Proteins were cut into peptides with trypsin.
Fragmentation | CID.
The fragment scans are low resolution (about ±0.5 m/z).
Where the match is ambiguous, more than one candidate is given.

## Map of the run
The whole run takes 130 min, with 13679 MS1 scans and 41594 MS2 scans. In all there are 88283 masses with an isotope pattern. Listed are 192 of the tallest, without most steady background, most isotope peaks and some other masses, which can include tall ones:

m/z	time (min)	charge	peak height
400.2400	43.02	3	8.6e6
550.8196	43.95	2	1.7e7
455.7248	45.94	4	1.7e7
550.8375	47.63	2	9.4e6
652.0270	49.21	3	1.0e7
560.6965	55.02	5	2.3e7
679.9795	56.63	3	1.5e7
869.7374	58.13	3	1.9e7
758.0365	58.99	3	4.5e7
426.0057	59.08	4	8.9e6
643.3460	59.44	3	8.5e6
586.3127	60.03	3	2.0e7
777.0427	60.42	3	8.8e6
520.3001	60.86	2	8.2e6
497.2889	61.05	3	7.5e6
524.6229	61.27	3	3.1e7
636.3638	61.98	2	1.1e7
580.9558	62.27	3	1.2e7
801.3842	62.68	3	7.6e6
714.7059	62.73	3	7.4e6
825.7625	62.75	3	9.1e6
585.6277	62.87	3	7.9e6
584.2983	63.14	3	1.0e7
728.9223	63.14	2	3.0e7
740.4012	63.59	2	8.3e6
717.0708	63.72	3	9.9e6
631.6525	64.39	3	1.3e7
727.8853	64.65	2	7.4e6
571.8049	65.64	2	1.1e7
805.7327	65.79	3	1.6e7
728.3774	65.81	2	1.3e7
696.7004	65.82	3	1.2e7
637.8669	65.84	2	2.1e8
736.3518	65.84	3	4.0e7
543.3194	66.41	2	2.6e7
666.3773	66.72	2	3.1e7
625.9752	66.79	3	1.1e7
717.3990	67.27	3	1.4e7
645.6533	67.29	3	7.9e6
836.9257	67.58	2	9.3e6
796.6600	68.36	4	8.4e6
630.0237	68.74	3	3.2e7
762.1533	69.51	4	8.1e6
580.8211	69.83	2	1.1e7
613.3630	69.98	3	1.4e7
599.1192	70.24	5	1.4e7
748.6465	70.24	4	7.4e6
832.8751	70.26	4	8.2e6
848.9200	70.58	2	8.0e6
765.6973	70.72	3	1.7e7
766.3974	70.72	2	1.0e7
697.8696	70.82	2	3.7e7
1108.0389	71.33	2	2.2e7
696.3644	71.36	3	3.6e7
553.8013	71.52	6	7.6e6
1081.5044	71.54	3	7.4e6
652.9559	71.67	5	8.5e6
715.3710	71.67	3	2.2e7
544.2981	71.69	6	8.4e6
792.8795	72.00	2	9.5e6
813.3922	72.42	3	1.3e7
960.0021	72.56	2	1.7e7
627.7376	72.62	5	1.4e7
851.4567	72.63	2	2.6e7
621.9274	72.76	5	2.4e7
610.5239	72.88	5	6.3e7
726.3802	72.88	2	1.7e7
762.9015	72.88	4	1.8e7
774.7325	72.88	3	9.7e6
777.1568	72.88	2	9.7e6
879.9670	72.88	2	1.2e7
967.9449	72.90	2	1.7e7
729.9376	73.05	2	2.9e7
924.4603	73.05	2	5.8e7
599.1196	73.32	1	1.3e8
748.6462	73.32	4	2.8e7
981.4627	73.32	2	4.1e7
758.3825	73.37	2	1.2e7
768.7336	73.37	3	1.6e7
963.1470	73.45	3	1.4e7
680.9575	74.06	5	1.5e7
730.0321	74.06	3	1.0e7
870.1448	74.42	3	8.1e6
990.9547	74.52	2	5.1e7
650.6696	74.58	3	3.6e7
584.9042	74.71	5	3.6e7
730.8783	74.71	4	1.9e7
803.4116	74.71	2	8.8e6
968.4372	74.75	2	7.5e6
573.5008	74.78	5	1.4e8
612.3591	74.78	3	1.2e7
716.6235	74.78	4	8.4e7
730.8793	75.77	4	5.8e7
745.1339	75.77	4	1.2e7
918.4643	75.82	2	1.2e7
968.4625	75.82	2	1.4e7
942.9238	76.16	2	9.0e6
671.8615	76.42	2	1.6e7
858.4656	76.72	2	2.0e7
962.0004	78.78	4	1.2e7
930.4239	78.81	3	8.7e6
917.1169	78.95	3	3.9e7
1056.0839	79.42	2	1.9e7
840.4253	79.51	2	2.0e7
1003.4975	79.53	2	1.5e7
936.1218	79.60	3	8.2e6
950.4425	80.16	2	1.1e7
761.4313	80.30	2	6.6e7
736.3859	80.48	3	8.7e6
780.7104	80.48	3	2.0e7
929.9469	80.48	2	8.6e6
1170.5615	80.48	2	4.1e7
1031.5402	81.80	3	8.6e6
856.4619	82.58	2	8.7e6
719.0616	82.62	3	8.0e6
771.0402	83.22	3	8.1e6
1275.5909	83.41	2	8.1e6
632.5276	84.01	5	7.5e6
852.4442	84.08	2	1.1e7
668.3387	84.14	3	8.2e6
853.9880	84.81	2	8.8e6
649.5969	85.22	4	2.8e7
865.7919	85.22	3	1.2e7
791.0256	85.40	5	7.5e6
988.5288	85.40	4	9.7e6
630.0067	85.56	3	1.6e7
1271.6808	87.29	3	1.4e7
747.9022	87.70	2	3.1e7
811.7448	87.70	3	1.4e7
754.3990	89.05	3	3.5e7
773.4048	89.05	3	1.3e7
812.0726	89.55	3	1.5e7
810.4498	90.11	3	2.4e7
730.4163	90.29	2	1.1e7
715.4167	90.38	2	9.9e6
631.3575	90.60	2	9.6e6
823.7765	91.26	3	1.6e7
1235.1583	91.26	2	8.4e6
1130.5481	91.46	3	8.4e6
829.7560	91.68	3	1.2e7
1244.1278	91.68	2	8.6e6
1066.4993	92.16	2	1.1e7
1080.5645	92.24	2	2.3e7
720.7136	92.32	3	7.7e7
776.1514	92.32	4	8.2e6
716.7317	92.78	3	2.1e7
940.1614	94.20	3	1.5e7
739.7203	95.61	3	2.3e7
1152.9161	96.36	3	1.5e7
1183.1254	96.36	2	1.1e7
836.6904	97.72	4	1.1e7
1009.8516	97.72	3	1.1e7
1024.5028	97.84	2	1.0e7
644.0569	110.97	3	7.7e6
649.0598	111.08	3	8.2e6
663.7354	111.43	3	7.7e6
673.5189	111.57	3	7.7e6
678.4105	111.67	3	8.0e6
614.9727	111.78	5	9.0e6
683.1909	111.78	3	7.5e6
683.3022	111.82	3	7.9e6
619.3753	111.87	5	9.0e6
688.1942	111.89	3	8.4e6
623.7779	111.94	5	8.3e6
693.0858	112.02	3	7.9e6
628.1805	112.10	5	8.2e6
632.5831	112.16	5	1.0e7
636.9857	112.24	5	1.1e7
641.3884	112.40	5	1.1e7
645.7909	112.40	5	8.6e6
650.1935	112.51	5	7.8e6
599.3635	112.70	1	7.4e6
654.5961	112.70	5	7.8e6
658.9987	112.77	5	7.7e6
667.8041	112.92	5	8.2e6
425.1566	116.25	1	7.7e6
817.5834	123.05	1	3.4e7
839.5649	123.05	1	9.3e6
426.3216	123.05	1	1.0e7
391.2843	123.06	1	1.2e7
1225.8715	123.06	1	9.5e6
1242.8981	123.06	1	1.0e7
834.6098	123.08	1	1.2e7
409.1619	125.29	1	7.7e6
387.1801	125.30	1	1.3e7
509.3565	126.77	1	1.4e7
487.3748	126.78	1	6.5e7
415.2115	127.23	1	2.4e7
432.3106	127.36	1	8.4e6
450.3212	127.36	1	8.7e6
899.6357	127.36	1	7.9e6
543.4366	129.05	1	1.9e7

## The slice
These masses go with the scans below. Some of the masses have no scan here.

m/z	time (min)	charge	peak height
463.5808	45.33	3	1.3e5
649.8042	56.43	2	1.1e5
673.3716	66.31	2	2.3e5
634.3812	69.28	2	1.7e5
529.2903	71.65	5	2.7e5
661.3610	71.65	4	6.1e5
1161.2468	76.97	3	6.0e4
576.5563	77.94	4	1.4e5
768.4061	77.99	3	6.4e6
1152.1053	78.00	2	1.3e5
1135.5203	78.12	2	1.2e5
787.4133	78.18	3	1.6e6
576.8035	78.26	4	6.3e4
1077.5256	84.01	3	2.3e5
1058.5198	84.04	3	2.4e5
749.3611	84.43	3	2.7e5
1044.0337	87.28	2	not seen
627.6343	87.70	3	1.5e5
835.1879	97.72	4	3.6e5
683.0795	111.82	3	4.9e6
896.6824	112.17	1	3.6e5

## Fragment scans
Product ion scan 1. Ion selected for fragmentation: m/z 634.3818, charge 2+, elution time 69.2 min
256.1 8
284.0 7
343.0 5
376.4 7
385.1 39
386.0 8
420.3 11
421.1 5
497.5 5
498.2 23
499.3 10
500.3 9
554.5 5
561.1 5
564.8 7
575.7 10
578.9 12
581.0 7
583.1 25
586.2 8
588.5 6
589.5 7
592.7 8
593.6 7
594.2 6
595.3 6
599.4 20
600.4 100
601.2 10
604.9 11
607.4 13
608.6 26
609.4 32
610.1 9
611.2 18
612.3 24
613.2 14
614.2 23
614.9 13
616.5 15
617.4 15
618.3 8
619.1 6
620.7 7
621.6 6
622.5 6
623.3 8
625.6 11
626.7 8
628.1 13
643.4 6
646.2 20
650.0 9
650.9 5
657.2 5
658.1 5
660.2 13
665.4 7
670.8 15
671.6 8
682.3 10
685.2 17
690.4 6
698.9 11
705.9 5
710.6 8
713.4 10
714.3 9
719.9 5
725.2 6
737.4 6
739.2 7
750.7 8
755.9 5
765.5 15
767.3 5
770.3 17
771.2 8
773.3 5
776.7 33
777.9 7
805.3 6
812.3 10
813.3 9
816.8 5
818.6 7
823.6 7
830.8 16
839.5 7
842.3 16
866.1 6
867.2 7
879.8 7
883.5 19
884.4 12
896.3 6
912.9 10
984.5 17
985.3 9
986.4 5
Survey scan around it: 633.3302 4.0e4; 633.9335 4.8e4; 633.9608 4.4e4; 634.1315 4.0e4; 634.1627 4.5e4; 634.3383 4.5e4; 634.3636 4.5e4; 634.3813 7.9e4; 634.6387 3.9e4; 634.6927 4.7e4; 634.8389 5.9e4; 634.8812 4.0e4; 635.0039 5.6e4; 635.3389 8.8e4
Interpretation: (cam)-LIGNMALLPLR
Reliability: 0.20
Other contenders: (cam)-LIGNMALLPIR (prob. 0.20)
Marked peaks (top candidate): y3 385.1 | y4 498.2 | y5 611.2 | y6 682.3 | y9 984.5 | b2 284.0 | b5 586.2 | b6 657.2 | b7 770.3 | b8 883.5 | y6-NH3 665.4 | a2 256.1 | y3 isotope 386.0 | y4 isotope 499.3 | b7 isotope 771.2 | b8 isotope 884.4 | y9 isotope 985.3

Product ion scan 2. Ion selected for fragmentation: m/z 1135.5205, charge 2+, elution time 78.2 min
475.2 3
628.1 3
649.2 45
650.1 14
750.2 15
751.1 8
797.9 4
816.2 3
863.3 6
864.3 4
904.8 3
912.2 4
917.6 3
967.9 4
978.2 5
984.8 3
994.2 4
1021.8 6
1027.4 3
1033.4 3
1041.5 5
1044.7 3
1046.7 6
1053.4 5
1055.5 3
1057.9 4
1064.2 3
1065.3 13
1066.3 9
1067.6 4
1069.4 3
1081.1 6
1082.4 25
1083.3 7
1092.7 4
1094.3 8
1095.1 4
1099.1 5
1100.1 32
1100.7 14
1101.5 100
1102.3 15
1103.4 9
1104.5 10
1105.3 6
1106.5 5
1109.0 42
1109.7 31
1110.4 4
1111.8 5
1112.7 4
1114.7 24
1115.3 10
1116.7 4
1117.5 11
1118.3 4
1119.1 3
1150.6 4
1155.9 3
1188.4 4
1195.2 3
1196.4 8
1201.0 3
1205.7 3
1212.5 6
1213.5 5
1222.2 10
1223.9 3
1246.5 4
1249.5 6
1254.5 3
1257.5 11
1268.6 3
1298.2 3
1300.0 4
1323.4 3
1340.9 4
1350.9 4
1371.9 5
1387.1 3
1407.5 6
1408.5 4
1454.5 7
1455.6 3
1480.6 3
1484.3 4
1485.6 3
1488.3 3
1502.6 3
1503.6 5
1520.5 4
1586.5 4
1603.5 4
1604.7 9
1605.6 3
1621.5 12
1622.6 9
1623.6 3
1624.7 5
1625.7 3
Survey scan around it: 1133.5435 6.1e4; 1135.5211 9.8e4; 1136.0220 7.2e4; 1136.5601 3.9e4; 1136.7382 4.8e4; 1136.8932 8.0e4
Interpretation: TSFYM(ox)GLNQFSDLTPEEFK
Reliability: 0.99
Marked peaks: y5 649.2 | y6 750.2 | y7 863.3 | y8 978.2 | y9 1065.3 | y10 1212.5 | y12 1454.5 | y14 1624.7 | b7 816.2 | b12 1407.5 | b13 1520.5 | b14 1621.5 | b5-H2O 628.1 | b8-H2O 912.2 | b10-NH3 1188.4 | b13-H2O 1502.6 | b13-NH3 1503.6 | b14-H2O 1603.5 | b14-NH3 1604.7 | y5 isotope 650.1 | y6 isotope 751.1 | y9 isotope 1066.3 | y10 isotope 1213.5 | b12 isotope 1408.5 | y12 isotope 1455.6 | b14-NH3 isotope 1605.6 | b14 isotope 1622.6 | y14 isotope 1625.7

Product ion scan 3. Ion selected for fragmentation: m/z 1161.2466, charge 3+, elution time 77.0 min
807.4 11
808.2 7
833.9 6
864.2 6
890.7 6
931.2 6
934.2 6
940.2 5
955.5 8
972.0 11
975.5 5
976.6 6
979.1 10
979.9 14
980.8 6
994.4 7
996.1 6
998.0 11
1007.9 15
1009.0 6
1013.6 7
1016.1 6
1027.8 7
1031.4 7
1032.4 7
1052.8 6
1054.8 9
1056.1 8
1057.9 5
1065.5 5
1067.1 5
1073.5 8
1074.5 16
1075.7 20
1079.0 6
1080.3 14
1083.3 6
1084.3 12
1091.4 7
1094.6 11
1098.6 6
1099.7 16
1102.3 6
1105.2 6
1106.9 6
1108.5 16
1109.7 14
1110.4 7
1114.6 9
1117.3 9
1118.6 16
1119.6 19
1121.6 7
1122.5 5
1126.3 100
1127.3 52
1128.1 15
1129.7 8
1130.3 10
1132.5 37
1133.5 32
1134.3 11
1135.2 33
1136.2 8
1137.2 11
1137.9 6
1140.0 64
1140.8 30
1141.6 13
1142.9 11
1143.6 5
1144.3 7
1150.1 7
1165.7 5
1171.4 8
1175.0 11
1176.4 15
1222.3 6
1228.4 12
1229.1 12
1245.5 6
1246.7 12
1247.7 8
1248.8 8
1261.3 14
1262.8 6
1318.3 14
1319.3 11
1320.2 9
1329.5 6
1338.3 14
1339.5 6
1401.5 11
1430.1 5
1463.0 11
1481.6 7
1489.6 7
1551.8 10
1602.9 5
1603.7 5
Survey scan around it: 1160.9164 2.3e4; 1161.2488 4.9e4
Interpretation: VSTASLTSVDPSGHVIDLVNDQLPDISISEEDK with an M+1 precursor
Reliability: 0.60
Marked peaks: y7 807.4 | y10 1132.5 | y14 1602.9 | y20^2 1140.0 | y24^2 1318.3 | b16 1551.8 | b18^2 890.7 | b19^2 940.2 | b21^2 1054.8 | b22^2 1118.6 | b23^2 1175.0 | y10-H2O 1114.6 | y10 isotope 1133.5

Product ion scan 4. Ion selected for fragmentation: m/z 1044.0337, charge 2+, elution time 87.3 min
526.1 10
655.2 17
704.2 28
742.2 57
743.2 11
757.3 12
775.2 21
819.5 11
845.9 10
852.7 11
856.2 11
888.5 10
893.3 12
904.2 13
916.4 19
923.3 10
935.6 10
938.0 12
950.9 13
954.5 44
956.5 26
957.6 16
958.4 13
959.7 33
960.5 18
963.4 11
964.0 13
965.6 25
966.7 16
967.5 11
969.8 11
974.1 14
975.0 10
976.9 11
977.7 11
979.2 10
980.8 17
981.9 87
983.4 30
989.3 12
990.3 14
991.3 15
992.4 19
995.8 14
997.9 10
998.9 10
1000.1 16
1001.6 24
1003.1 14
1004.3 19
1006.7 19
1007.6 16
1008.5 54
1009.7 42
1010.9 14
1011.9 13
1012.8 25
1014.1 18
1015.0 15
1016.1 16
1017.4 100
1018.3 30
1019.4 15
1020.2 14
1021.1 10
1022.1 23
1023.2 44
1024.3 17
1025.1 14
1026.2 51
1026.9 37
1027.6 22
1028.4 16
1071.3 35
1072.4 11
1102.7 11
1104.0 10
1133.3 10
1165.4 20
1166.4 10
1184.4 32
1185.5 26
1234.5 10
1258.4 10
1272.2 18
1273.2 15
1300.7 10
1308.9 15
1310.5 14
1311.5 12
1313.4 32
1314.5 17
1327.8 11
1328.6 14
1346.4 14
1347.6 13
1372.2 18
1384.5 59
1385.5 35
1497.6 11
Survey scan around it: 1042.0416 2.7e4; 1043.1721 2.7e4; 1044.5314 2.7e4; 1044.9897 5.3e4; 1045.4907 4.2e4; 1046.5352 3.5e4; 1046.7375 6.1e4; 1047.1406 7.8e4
Interpretation: not identified

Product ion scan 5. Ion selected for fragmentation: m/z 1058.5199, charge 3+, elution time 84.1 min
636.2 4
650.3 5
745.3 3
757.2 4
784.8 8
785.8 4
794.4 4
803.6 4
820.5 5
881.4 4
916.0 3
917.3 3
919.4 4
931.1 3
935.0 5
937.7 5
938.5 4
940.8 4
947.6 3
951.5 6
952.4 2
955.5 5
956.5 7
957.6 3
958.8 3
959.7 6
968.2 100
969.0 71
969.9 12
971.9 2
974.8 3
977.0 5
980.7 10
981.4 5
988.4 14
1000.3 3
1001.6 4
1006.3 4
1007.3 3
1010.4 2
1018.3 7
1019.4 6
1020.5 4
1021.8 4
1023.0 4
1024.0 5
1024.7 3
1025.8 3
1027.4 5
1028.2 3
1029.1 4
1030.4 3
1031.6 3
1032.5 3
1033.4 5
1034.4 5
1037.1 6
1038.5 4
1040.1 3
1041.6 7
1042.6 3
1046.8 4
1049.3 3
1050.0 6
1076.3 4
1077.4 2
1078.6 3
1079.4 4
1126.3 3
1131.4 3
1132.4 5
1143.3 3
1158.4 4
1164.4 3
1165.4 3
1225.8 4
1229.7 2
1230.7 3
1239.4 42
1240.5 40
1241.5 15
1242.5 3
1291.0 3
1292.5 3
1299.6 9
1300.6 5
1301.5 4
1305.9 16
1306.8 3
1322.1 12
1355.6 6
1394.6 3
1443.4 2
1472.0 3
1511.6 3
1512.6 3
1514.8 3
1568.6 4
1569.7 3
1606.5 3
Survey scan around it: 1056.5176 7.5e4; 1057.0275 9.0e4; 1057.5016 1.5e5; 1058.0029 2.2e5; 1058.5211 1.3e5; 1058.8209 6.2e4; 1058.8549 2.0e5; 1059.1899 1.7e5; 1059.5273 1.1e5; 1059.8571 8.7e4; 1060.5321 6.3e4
Interpretation: KSDLFQEDLYPPTAGPDPALTAEEWLGGR
Reliability: 0.98
Marked peaks: y8 917.3 | y9 1018.3 | y10 1131.4 | y12 1299.6 | y14 1511.6 | y15 1568.6 | y19^2 968.2 | b9 1076.3 | b10 1239.4 | b9 isotope 1077.4 | b10 isotope 1240.5 | y12 isotope 1300.6 | y14 isotope 1512.6 | y15 isotope 1569.7

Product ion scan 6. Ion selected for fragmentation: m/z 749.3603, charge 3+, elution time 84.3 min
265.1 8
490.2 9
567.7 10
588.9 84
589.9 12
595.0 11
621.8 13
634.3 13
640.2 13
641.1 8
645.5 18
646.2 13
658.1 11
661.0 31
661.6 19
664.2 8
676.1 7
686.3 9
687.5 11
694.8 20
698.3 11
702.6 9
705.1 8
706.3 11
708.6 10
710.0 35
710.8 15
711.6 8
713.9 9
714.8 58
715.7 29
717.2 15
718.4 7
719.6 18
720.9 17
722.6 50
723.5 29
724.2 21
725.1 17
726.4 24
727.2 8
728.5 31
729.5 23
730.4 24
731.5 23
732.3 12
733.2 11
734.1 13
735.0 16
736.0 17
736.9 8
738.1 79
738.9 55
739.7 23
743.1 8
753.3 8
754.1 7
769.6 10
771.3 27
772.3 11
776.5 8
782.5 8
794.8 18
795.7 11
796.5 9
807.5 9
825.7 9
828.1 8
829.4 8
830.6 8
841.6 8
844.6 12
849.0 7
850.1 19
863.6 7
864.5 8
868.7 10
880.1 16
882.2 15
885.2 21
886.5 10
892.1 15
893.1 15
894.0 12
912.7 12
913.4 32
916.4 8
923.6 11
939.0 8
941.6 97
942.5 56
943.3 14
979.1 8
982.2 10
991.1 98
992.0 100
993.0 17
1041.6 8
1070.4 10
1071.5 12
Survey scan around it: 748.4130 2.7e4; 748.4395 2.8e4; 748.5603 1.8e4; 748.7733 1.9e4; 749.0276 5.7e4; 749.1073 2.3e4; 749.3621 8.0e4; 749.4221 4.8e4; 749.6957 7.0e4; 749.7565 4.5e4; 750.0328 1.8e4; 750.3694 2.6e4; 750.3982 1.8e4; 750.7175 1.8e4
Interpretation: DMNSEKQMDPLNRPKTEGR
Reliability: 0.50
Other contenders: YTVGGSETFDSLTDLVEHFK with an M+1 precursor (prob. 0.10)
Marked peaks (top candidate): y6 687.5 | b10^2 588.9 | b11^2 645.5 | b12^2 702.6 | b15^2 893.1

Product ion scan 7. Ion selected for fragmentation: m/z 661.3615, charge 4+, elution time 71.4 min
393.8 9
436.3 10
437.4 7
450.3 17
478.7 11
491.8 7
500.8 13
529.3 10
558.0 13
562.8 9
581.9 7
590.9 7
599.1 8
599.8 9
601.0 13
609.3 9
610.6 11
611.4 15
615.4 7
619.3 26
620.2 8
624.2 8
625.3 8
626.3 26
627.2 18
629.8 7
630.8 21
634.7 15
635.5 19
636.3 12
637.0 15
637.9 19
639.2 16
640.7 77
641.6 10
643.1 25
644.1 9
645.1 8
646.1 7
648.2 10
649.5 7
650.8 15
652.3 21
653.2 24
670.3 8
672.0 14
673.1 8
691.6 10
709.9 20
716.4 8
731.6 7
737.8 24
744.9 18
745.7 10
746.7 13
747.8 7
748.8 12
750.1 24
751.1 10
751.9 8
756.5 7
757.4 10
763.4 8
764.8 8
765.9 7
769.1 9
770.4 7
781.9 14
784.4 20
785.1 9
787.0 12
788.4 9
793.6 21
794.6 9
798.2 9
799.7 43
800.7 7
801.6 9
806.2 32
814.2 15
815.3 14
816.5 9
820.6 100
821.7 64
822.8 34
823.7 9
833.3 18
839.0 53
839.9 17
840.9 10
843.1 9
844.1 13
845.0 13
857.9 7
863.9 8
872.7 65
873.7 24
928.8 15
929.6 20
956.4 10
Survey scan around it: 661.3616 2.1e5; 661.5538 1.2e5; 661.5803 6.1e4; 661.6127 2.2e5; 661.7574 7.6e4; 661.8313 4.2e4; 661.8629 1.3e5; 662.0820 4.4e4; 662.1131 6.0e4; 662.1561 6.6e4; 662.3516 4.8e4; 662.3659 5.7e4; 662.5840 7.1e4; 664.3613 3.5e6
Interpretation: KVFNHC(cam)LTGSGVIDWLVSNKLVR
Reliability: 0.99
Marked peaks: y6 716.4 | y10^2 615.4 | y13^2 750.1 | y14^2 793.6 | y16^2 872.7 | y21^3 806.2 | y22^3 839.0 | b5 626.3 | b12^2 650.8 | b14^2 764.8 | b15^2 857.9

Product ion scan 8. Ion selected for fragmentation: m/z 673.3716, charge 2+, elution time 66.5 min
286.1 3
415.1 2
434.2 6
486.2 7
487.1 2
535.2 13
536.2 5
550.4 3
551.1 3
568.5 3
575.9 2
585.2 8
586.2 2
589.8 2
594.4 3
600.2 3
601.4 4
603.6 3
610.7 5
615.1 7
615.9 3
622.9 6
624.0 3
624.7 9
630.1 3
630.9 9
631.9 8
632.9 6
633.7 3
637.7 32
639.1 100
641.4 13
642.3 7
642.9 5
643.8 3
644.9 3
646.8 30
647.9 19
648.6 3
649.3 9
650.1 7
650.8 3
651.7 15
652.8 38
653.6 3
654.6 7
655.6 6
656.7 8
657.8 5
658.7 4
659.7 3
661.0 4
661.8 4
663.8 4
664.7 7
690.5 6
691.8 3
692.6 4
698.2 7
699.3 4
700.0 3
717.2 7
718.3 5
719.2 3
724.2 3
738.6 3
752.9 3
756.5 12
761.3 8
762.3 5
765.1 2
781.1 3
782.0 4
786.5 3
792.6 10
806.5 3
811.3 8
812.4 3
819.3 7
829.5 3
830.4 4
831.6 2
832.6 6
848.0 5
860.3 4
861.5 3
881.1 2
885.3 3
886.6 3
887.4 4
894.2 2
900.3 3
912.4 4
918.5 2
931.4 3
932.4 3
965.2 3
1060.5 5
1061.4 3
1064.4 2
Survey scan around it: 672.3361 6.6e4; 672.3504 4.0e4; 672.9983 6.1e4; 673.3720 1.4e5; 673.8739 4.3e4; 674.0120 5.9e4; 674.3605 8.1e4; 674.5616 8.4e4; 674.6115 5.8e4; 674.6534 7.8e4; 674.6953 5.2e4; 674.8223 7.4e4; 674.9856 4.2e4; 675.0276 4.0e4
Interpretation: (cam)-IDEAVLITWTK
Reliability: 0.40
Marked peaks: y3 434.2 | y4 535.2 | y6 761.3 | y9 1060.5 | b2 286.1 | b3 415.1 | b4 486.2 | b5 585.2 | b6 698.2 | b7 811.3 | b8 912.4 | b4 isotope 487.1 | y4 isotope 536.2 | b5 isotope 586.2 | b6 isotope 699.3 | y6 isotope 762.3 | b7 isotope 812.4 | y9 isotope 1061.4

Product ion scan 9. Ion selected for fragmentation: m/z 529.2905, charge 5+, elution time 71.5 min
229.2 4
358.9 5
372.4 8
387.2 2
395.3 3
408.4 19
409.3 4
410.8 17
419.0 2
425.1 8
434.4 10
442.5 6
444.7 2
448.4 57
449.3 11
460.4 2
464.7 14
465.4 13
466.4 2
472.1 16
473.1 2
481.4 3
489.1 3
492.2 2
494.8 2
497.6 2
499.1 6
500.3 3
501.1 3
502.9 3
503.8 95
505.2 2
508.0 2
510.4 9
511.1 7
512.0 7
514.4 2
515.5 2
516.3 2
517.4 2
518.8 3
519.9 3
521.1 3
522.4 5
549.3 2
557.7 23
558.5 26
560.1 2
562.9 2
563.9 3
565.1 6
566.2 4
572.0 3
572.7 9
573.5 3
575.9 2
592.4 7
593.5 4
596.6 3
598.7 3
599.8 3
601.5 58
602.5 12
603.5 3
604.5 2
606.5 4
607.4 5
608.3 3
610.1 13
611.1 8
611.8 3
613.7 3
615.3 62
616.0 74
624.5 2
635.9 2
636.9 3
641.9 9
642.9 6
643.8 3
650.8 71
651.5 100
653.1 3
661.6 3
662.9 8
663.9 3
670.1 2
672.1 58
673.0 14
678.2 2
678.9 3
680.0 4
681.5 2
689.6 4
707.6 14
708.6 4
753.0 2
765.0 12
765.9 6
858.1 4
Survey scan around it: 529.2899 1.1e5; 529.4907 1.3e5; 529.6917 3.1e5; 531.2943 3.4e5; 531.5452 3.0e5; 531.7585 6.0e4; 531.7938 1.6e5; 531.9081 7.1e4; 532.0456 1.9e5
The same neutral mass as scan 7, in a different charge state and at about the same time. Recurring here: scan 7's b12^2, b14^2 and y10^2.
Interpretation: KVFNHC(cam)LTGSGVIDWLVSNKLVR
Reliability: 0.99
Marked peaks: y3 387.2 | y7^2 408.4 | y8^2 464.7 | y9^2 557.7 | y10^2 615.3 | y11^2 672.1 | y11^3 448.4 | b11^2 601.5 | b12^2 650.8 | b12^3 434.4 | b13^2 707.6 | b14^2 765.0 | b14^3 510.4 | b16^3 610.1 | b12-H2O^2 641.9 | b13^3 or b4-NH3 472.1 | b15^3 or b10^2 572.7

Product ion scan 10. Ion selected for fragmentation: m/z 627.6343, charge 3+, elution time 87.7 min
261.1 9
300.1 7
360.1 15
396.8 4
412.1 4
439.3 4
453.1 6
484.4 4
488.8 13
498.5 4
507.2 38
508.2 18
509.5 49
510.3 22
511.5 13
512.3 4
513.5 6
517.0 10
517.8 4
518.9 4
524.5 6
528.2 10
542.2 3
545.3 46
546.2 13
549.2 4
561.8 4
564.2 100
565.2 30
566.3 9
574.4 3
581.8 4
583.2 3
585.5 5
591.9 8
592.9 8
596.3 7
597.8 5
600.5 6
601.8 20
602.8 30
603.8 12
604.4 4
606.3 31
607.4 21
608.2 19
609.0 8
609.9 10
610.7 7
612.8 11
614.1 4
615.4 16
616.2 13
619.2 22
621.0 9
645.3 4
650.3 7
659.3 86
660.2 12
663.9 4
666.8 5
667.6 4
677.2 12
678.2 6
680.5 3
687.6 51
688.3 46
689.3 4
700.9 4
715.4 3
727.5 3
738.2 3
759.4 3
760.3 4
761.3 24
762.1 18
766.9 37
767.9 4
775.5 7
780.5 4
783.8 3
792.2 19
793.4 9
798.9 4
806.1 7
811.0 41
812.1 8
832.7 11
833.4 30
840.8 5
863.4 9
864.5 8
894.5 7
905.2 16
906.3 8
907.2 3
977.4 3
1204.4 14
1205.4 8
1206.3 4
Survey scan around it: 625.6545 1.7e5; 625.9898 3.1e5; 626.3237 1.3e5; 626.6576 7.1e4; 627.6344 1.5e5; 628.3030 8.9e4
Interpretation: C(cam)DLC(cam)QEVLADIGFVKN
Reliability: 0.99
Marked peaks: y2 261.1 | y3 360.1 | y4 507.2 | y5 564.2 | y7 792.2 | y8 863.4 | y9^2 488.8 | y12^2 666.8 | b4 549.2 | b6 806.1 | b7 905.2 | b8^2 509.5 | b9^2 545.3 | b10 1204.4 | b11^2 659.3 | b12^2 687.6 | b13^2 761.3 | b14^2 811.0 | y11^2 or b10^2 602.8 | y6 or b5 677.2 | y5 isotope 565.2 | y7 isotope 793.4 | b7 isotope 906.3 | b10 isotope 1205.4

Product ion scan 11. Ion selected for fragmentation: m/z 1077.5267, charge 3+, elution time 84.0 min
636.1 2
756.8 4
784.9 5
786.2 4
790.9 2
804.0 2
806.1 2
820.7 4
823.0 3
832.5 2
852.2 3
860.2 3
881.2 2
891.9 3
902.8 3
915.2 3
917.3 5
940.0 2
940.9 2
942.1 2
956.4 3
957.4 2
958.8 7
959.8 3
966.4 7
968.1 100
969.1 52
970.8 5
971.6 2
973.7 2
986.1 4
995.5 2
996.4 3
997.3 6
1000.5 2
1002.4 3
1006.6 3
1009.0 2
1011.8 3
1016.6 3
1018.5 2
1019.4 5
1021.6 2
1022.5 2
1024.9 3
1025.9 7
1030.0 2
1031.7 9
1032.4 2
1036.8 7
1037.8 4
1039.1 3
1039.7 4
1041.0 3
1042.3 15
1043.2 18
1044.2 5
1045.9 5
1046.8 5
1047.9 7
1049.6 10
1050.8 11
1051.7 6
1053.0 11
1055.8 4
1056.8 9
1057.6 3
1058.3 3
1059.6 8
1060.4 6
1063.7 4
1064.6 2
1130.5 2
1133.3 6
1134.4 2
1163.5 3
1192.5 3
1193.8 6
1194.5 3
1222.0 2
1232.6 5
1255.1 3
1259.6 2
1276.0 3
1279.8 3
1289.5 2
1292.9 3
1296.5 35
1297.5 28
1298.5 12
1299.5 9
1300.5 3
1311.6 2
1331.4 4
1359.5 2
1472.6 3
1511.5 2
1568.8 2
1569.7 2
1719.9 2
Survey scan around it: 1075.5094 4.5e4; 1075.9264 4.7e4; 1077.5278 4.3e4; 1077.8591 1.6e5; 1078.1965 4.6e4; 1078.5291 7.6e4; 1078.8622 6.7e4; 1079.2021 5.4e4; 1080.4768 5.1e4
Interpretation: unassigned

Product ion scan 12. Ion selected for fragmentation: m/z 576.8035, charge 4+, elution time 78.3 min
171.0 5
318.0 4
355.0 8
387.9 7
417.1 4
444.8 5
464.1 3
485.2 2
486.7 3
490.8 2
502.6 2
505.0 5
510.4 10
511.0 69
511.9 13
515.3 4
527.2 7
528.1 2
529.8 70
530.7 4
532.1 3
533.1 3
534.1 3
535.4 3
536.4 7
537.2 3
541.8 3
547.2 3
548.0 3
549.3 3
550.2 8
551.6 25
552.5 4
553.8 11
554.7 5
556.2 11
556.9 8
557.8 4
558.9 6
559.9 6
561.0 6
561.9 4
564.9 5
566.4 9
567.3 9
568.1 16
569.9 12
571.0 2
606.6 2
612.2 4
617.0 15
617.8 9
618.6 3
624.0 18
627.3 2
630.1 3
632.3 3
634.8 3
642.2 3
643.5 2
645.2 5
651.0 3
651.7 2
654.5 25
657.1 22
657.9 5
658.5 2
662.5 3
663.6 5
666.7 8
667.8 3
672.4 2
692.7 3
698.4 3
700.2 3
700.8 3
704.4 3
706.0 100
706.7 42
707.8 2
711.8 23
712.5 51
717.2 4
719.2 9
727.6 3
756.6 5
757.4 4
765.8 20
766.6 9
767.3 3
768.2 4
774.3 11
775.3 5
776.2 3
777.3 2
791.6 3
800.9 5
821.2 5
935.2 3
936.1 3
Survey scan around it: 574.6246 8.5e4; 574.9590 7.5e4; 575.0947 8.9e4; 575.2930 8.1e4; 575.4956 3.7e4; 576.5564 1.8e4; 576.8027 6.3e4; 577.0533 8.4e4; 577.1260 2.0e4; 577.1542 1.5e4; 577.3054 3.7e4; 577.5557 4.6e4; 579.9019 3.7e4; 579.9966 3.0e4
Interpretation: AVFVDLEPTVIDEIRN(deam)GPYR
Reliability: 0.85
Marked peaks: y11^2 666.7 | y13^2 765.8 | y13^3 511.0 | y18^3 712.5 | b7 774.3 | b13-H2O^2 706.0 | b7 isotope 775.3

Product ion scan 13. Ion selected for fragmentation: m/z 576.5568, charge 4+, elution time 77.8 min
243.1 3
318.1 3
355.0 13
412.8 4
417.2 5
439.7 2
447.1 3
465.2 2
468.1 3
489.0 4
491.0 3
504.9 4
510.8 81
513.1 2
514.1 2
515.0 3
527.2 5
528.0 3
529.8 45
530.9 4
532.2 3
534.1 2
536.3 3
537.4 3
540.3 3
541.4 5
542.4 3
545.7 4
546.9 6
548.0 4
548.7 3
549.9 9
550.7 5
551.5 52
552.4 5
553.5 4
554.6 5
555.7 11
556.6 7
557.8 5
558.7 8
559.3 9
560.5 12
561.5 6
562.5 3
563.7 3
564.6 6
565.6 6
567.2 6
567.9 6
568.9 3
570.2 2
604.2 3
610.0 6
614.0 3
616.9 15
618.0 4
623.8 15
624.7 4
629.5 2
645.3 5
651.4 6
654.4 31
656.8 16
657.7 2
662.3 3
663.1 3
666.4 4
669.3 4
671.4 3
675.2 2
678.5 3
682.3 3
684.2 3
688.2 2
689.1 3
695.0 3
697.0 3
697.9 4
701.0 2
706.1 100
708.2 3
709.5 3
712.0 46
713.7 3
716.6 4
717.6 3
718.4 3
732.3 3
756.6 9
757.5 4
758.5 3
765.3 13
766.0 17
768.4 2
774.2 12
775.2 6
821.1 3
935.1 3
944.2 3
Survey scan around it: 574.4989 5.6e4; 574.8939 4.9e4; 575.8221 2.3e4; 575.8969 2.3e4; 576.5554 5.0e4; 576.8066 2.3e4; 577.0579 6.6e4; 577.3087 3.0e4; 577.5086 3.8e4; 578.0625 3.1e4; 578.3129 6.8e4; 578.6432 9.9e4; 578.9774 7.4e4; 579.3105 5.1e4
Interpretation: AVFVDLEPTVIDEIRNGPYR
Reliability: 0.99
Marked peaks: y9^2 560.5 | y10^2 616.9 | y13^2 765.3 | y13^3 510.8 | y18^3 712.0 | b3 318.1 | b6 645.3 | b7 774.2 | b13-H2O^2 706.1 | y13-H2O^2 or b7-H2O 756.6 | b7 isotope 775.2

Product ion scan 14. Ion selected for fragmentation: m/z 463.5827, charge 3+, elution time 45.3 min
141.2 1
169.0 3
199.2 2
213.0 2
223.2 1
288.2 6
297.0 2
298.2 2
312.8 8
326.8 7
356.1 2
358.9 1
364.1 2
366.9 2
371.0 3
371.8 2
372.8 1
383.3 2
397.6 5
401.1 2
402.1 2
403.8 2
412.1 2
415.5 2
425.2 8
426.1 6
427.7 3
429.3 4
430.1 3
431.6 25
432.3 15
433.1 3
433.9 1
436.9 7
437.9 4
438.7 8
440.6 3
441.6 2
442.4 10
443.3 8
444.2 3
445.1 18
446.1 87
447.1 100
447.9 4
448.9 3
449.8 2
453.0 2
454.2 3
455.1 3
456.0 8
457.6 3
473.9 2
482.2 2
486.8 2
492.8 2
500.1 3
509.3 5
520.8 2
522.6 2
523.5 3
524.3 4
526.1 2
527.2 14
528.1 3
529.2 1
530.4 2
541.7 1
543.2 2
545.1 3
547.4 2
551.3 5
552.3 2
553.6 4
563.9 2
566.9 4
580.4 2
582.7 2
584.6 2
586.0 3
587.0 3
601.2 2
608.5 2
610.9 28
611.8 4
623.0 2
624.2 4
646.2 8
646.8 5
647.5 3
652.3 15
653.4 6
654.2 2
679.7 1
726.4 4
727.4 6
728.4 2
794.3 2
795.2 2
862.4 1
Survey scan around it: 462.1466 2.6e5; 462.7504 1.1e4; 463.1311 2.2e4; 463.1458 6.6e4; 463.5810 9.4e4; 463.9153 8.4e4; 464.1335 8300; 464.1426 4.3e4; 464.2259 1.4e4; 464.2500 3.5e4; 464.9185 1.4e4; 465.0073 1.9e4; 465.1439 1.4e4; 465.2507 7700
Interpretation: PAGGEDPLGAVHLR
Reliability: 0.99
Marked peaks: y3 425.2 | y4 524.3 | y6 652.3 | y8^2 431.6 | y12^2 610.9 | y13^2 646.2 | b2 169.0 | b6 527.2 | b7 624.2 | b9 794.3 | b6 isotope 528.1 | y6 isotope 653.4

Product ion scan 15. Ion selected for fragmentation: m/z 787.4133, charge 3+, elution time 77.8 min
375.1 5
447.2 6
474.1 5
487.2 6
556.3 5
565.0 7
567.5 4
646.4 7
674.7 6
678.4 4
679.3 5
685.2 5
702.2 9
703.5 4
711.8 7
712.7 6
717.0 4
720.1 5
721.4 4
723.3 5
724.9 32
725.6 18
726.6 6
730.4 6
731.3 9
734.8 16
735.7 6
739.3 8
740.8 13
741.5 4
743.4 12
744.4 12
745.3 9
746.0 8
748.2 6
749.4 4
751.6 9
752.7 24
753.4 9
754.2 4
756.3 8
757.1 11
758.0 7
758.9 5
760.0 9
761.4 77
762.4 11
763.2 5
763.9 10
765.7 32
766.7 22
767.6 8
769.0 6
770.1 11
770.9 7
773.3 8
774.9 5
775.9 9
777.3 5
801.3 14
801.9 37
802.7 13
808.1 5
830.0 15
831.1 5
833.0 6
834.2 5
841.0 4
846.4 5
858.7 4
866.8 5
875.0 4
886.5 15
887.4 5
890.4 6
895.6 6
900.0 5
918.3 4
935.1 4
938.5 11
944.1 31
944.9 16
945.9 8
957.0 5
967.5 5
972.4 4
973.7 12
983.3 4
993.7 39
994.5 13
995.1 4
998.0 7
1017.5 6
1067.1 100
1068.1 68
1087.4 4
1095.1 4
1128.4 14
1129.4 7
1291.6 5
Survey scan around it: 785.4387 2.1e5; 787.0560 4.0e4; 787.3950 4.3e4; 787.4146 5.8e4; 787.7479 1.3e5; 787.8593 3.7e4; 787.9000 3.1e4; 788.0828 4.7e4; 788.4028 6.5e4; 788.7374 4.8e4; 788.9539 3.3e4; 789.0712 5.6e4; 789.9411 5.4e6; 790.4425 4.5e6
Against scan 13, this peptide measures about 57.02 Da heavier. Shared peaks include scan 13's y13^2. Moved by the same mass: scan 13's b3 to 375.1, b6 to 702.2.
Interpretation: (cam)-AVFVDLEPTVIDEIRNGPYR
Reliability: 0.60
Marked peaks: y12^2 717.0 | y13^2 765.7 | y14^2 830.0 | y15^2 886.5 | y16^2 944.1 | y17^2 993.7 | y18^2 1067.1 | b3 375.1 | b6 702.2 | b10 1128.4 | b13^2 743.4 | b10 isotope 1129.4

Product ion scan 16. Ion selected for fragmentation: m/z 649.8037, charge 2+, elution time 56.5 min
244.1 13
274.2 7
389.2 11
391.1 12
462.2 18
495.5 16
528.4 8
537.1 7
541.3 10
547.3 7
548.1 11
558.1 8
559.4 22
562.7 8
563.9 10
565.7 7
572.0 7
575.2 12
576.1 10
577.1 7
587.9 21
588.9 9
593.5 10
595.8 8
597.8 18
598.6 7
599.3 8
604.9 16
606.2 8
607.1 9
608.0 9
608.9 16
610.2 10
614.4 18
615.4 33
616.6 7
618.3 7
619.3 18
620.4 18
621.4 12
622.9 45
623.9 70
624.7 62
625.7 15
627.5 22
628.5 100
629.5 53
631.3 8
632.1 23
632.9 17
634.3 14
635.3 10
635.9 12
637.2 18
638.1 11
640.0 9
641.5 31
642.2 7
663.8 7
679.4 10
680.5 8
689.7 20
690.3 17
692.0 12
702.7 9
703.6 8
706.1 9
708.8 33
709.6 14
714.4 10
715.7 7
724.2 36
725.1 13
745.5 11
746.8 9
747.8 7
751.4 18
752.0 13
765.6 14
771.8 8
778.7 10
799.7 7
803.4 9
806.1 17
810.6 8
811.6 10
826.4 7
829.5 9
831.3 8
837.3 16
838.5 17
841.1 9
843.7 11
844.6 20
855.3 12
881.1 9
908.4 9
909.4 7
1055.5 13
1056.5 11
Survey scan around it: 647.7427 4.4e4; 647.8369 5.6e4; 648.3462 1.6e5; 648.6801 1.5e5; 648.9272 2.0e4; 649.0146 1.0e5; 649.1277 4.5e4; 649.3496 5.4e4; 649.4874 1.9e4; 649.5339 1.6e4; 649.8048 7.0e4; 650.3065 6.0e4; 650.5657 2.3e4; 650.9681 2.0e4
Interpretation: (cam)-GEFAIDGYDVR
Reliability: 0.30
Other contenders: GE(cam)FAIDGYDVR (prob. 0.05)
Marked peaks (top candidate): y2 274.2 | y3 389.2 | y6 724.2 | y7 837.3 | y8 908.4 | y9 1055.5 | y9^2 528.4 | b2 244.1 | b3 391.1 | b4 462.2 | b5 575.2 | b6 690.3 | a5 547.3 | y6 isotope 725.1 | y9 isotope 1056.5

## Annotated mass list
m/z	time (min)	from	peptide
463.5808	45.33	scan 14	PAGGEDPLGAVHLR
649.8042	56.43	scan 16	(cam)-GEFAIDGYDVR (only a guess)
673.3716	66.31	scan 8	(cam)-IDEAVLITWTK (only a guess)
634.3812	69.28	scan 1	(cam)-LIGNMALLPLR (only a guess)
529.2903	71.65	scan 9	KVFNHC(cam)LTGSGVIDWLVSNKLVR
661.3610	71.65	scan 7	KVFNHC(cam)LTGSGVIDWLVSNKLVR
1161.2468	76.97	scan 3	VSTASLTSVDPSGHVIDLVNDQLPDISISEEDK with an M+1 precursor (uncertain)
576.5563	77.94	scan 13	AVFVDLEPTVIDEIRNGPYR
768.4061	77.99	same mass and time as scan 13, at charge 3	AVFVDLEPTVIDEIRNGPYR
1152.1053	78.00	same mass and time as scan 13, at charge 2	AVFVDLEPTVIDEIRNGPYR
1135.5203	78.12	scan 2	TSFYM(ox)GLNQFSDLTPEEFK
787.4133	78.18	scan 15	(cam)-AVFVDLEPTVIDEIRNGPYR (uncertain)
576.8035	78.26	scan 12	AVFVDLEPTVIDEIRN(deam)GPYR
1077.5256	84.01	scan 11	unknown
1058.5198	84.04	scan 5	KSDLFQEDLYPPTAGPDPALTAEEWLGGR
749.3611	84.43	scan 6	DMNSEKQMDPLNRPKTEGR (uncertain)
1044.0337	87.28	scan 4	unknown
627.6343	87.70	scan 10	C(cam)DLC(cam)QEVLADIGFVKN
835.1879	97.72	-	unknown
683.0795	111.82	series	probably a PEG-type polymer or detergent, one of a series with steps of C2H4O
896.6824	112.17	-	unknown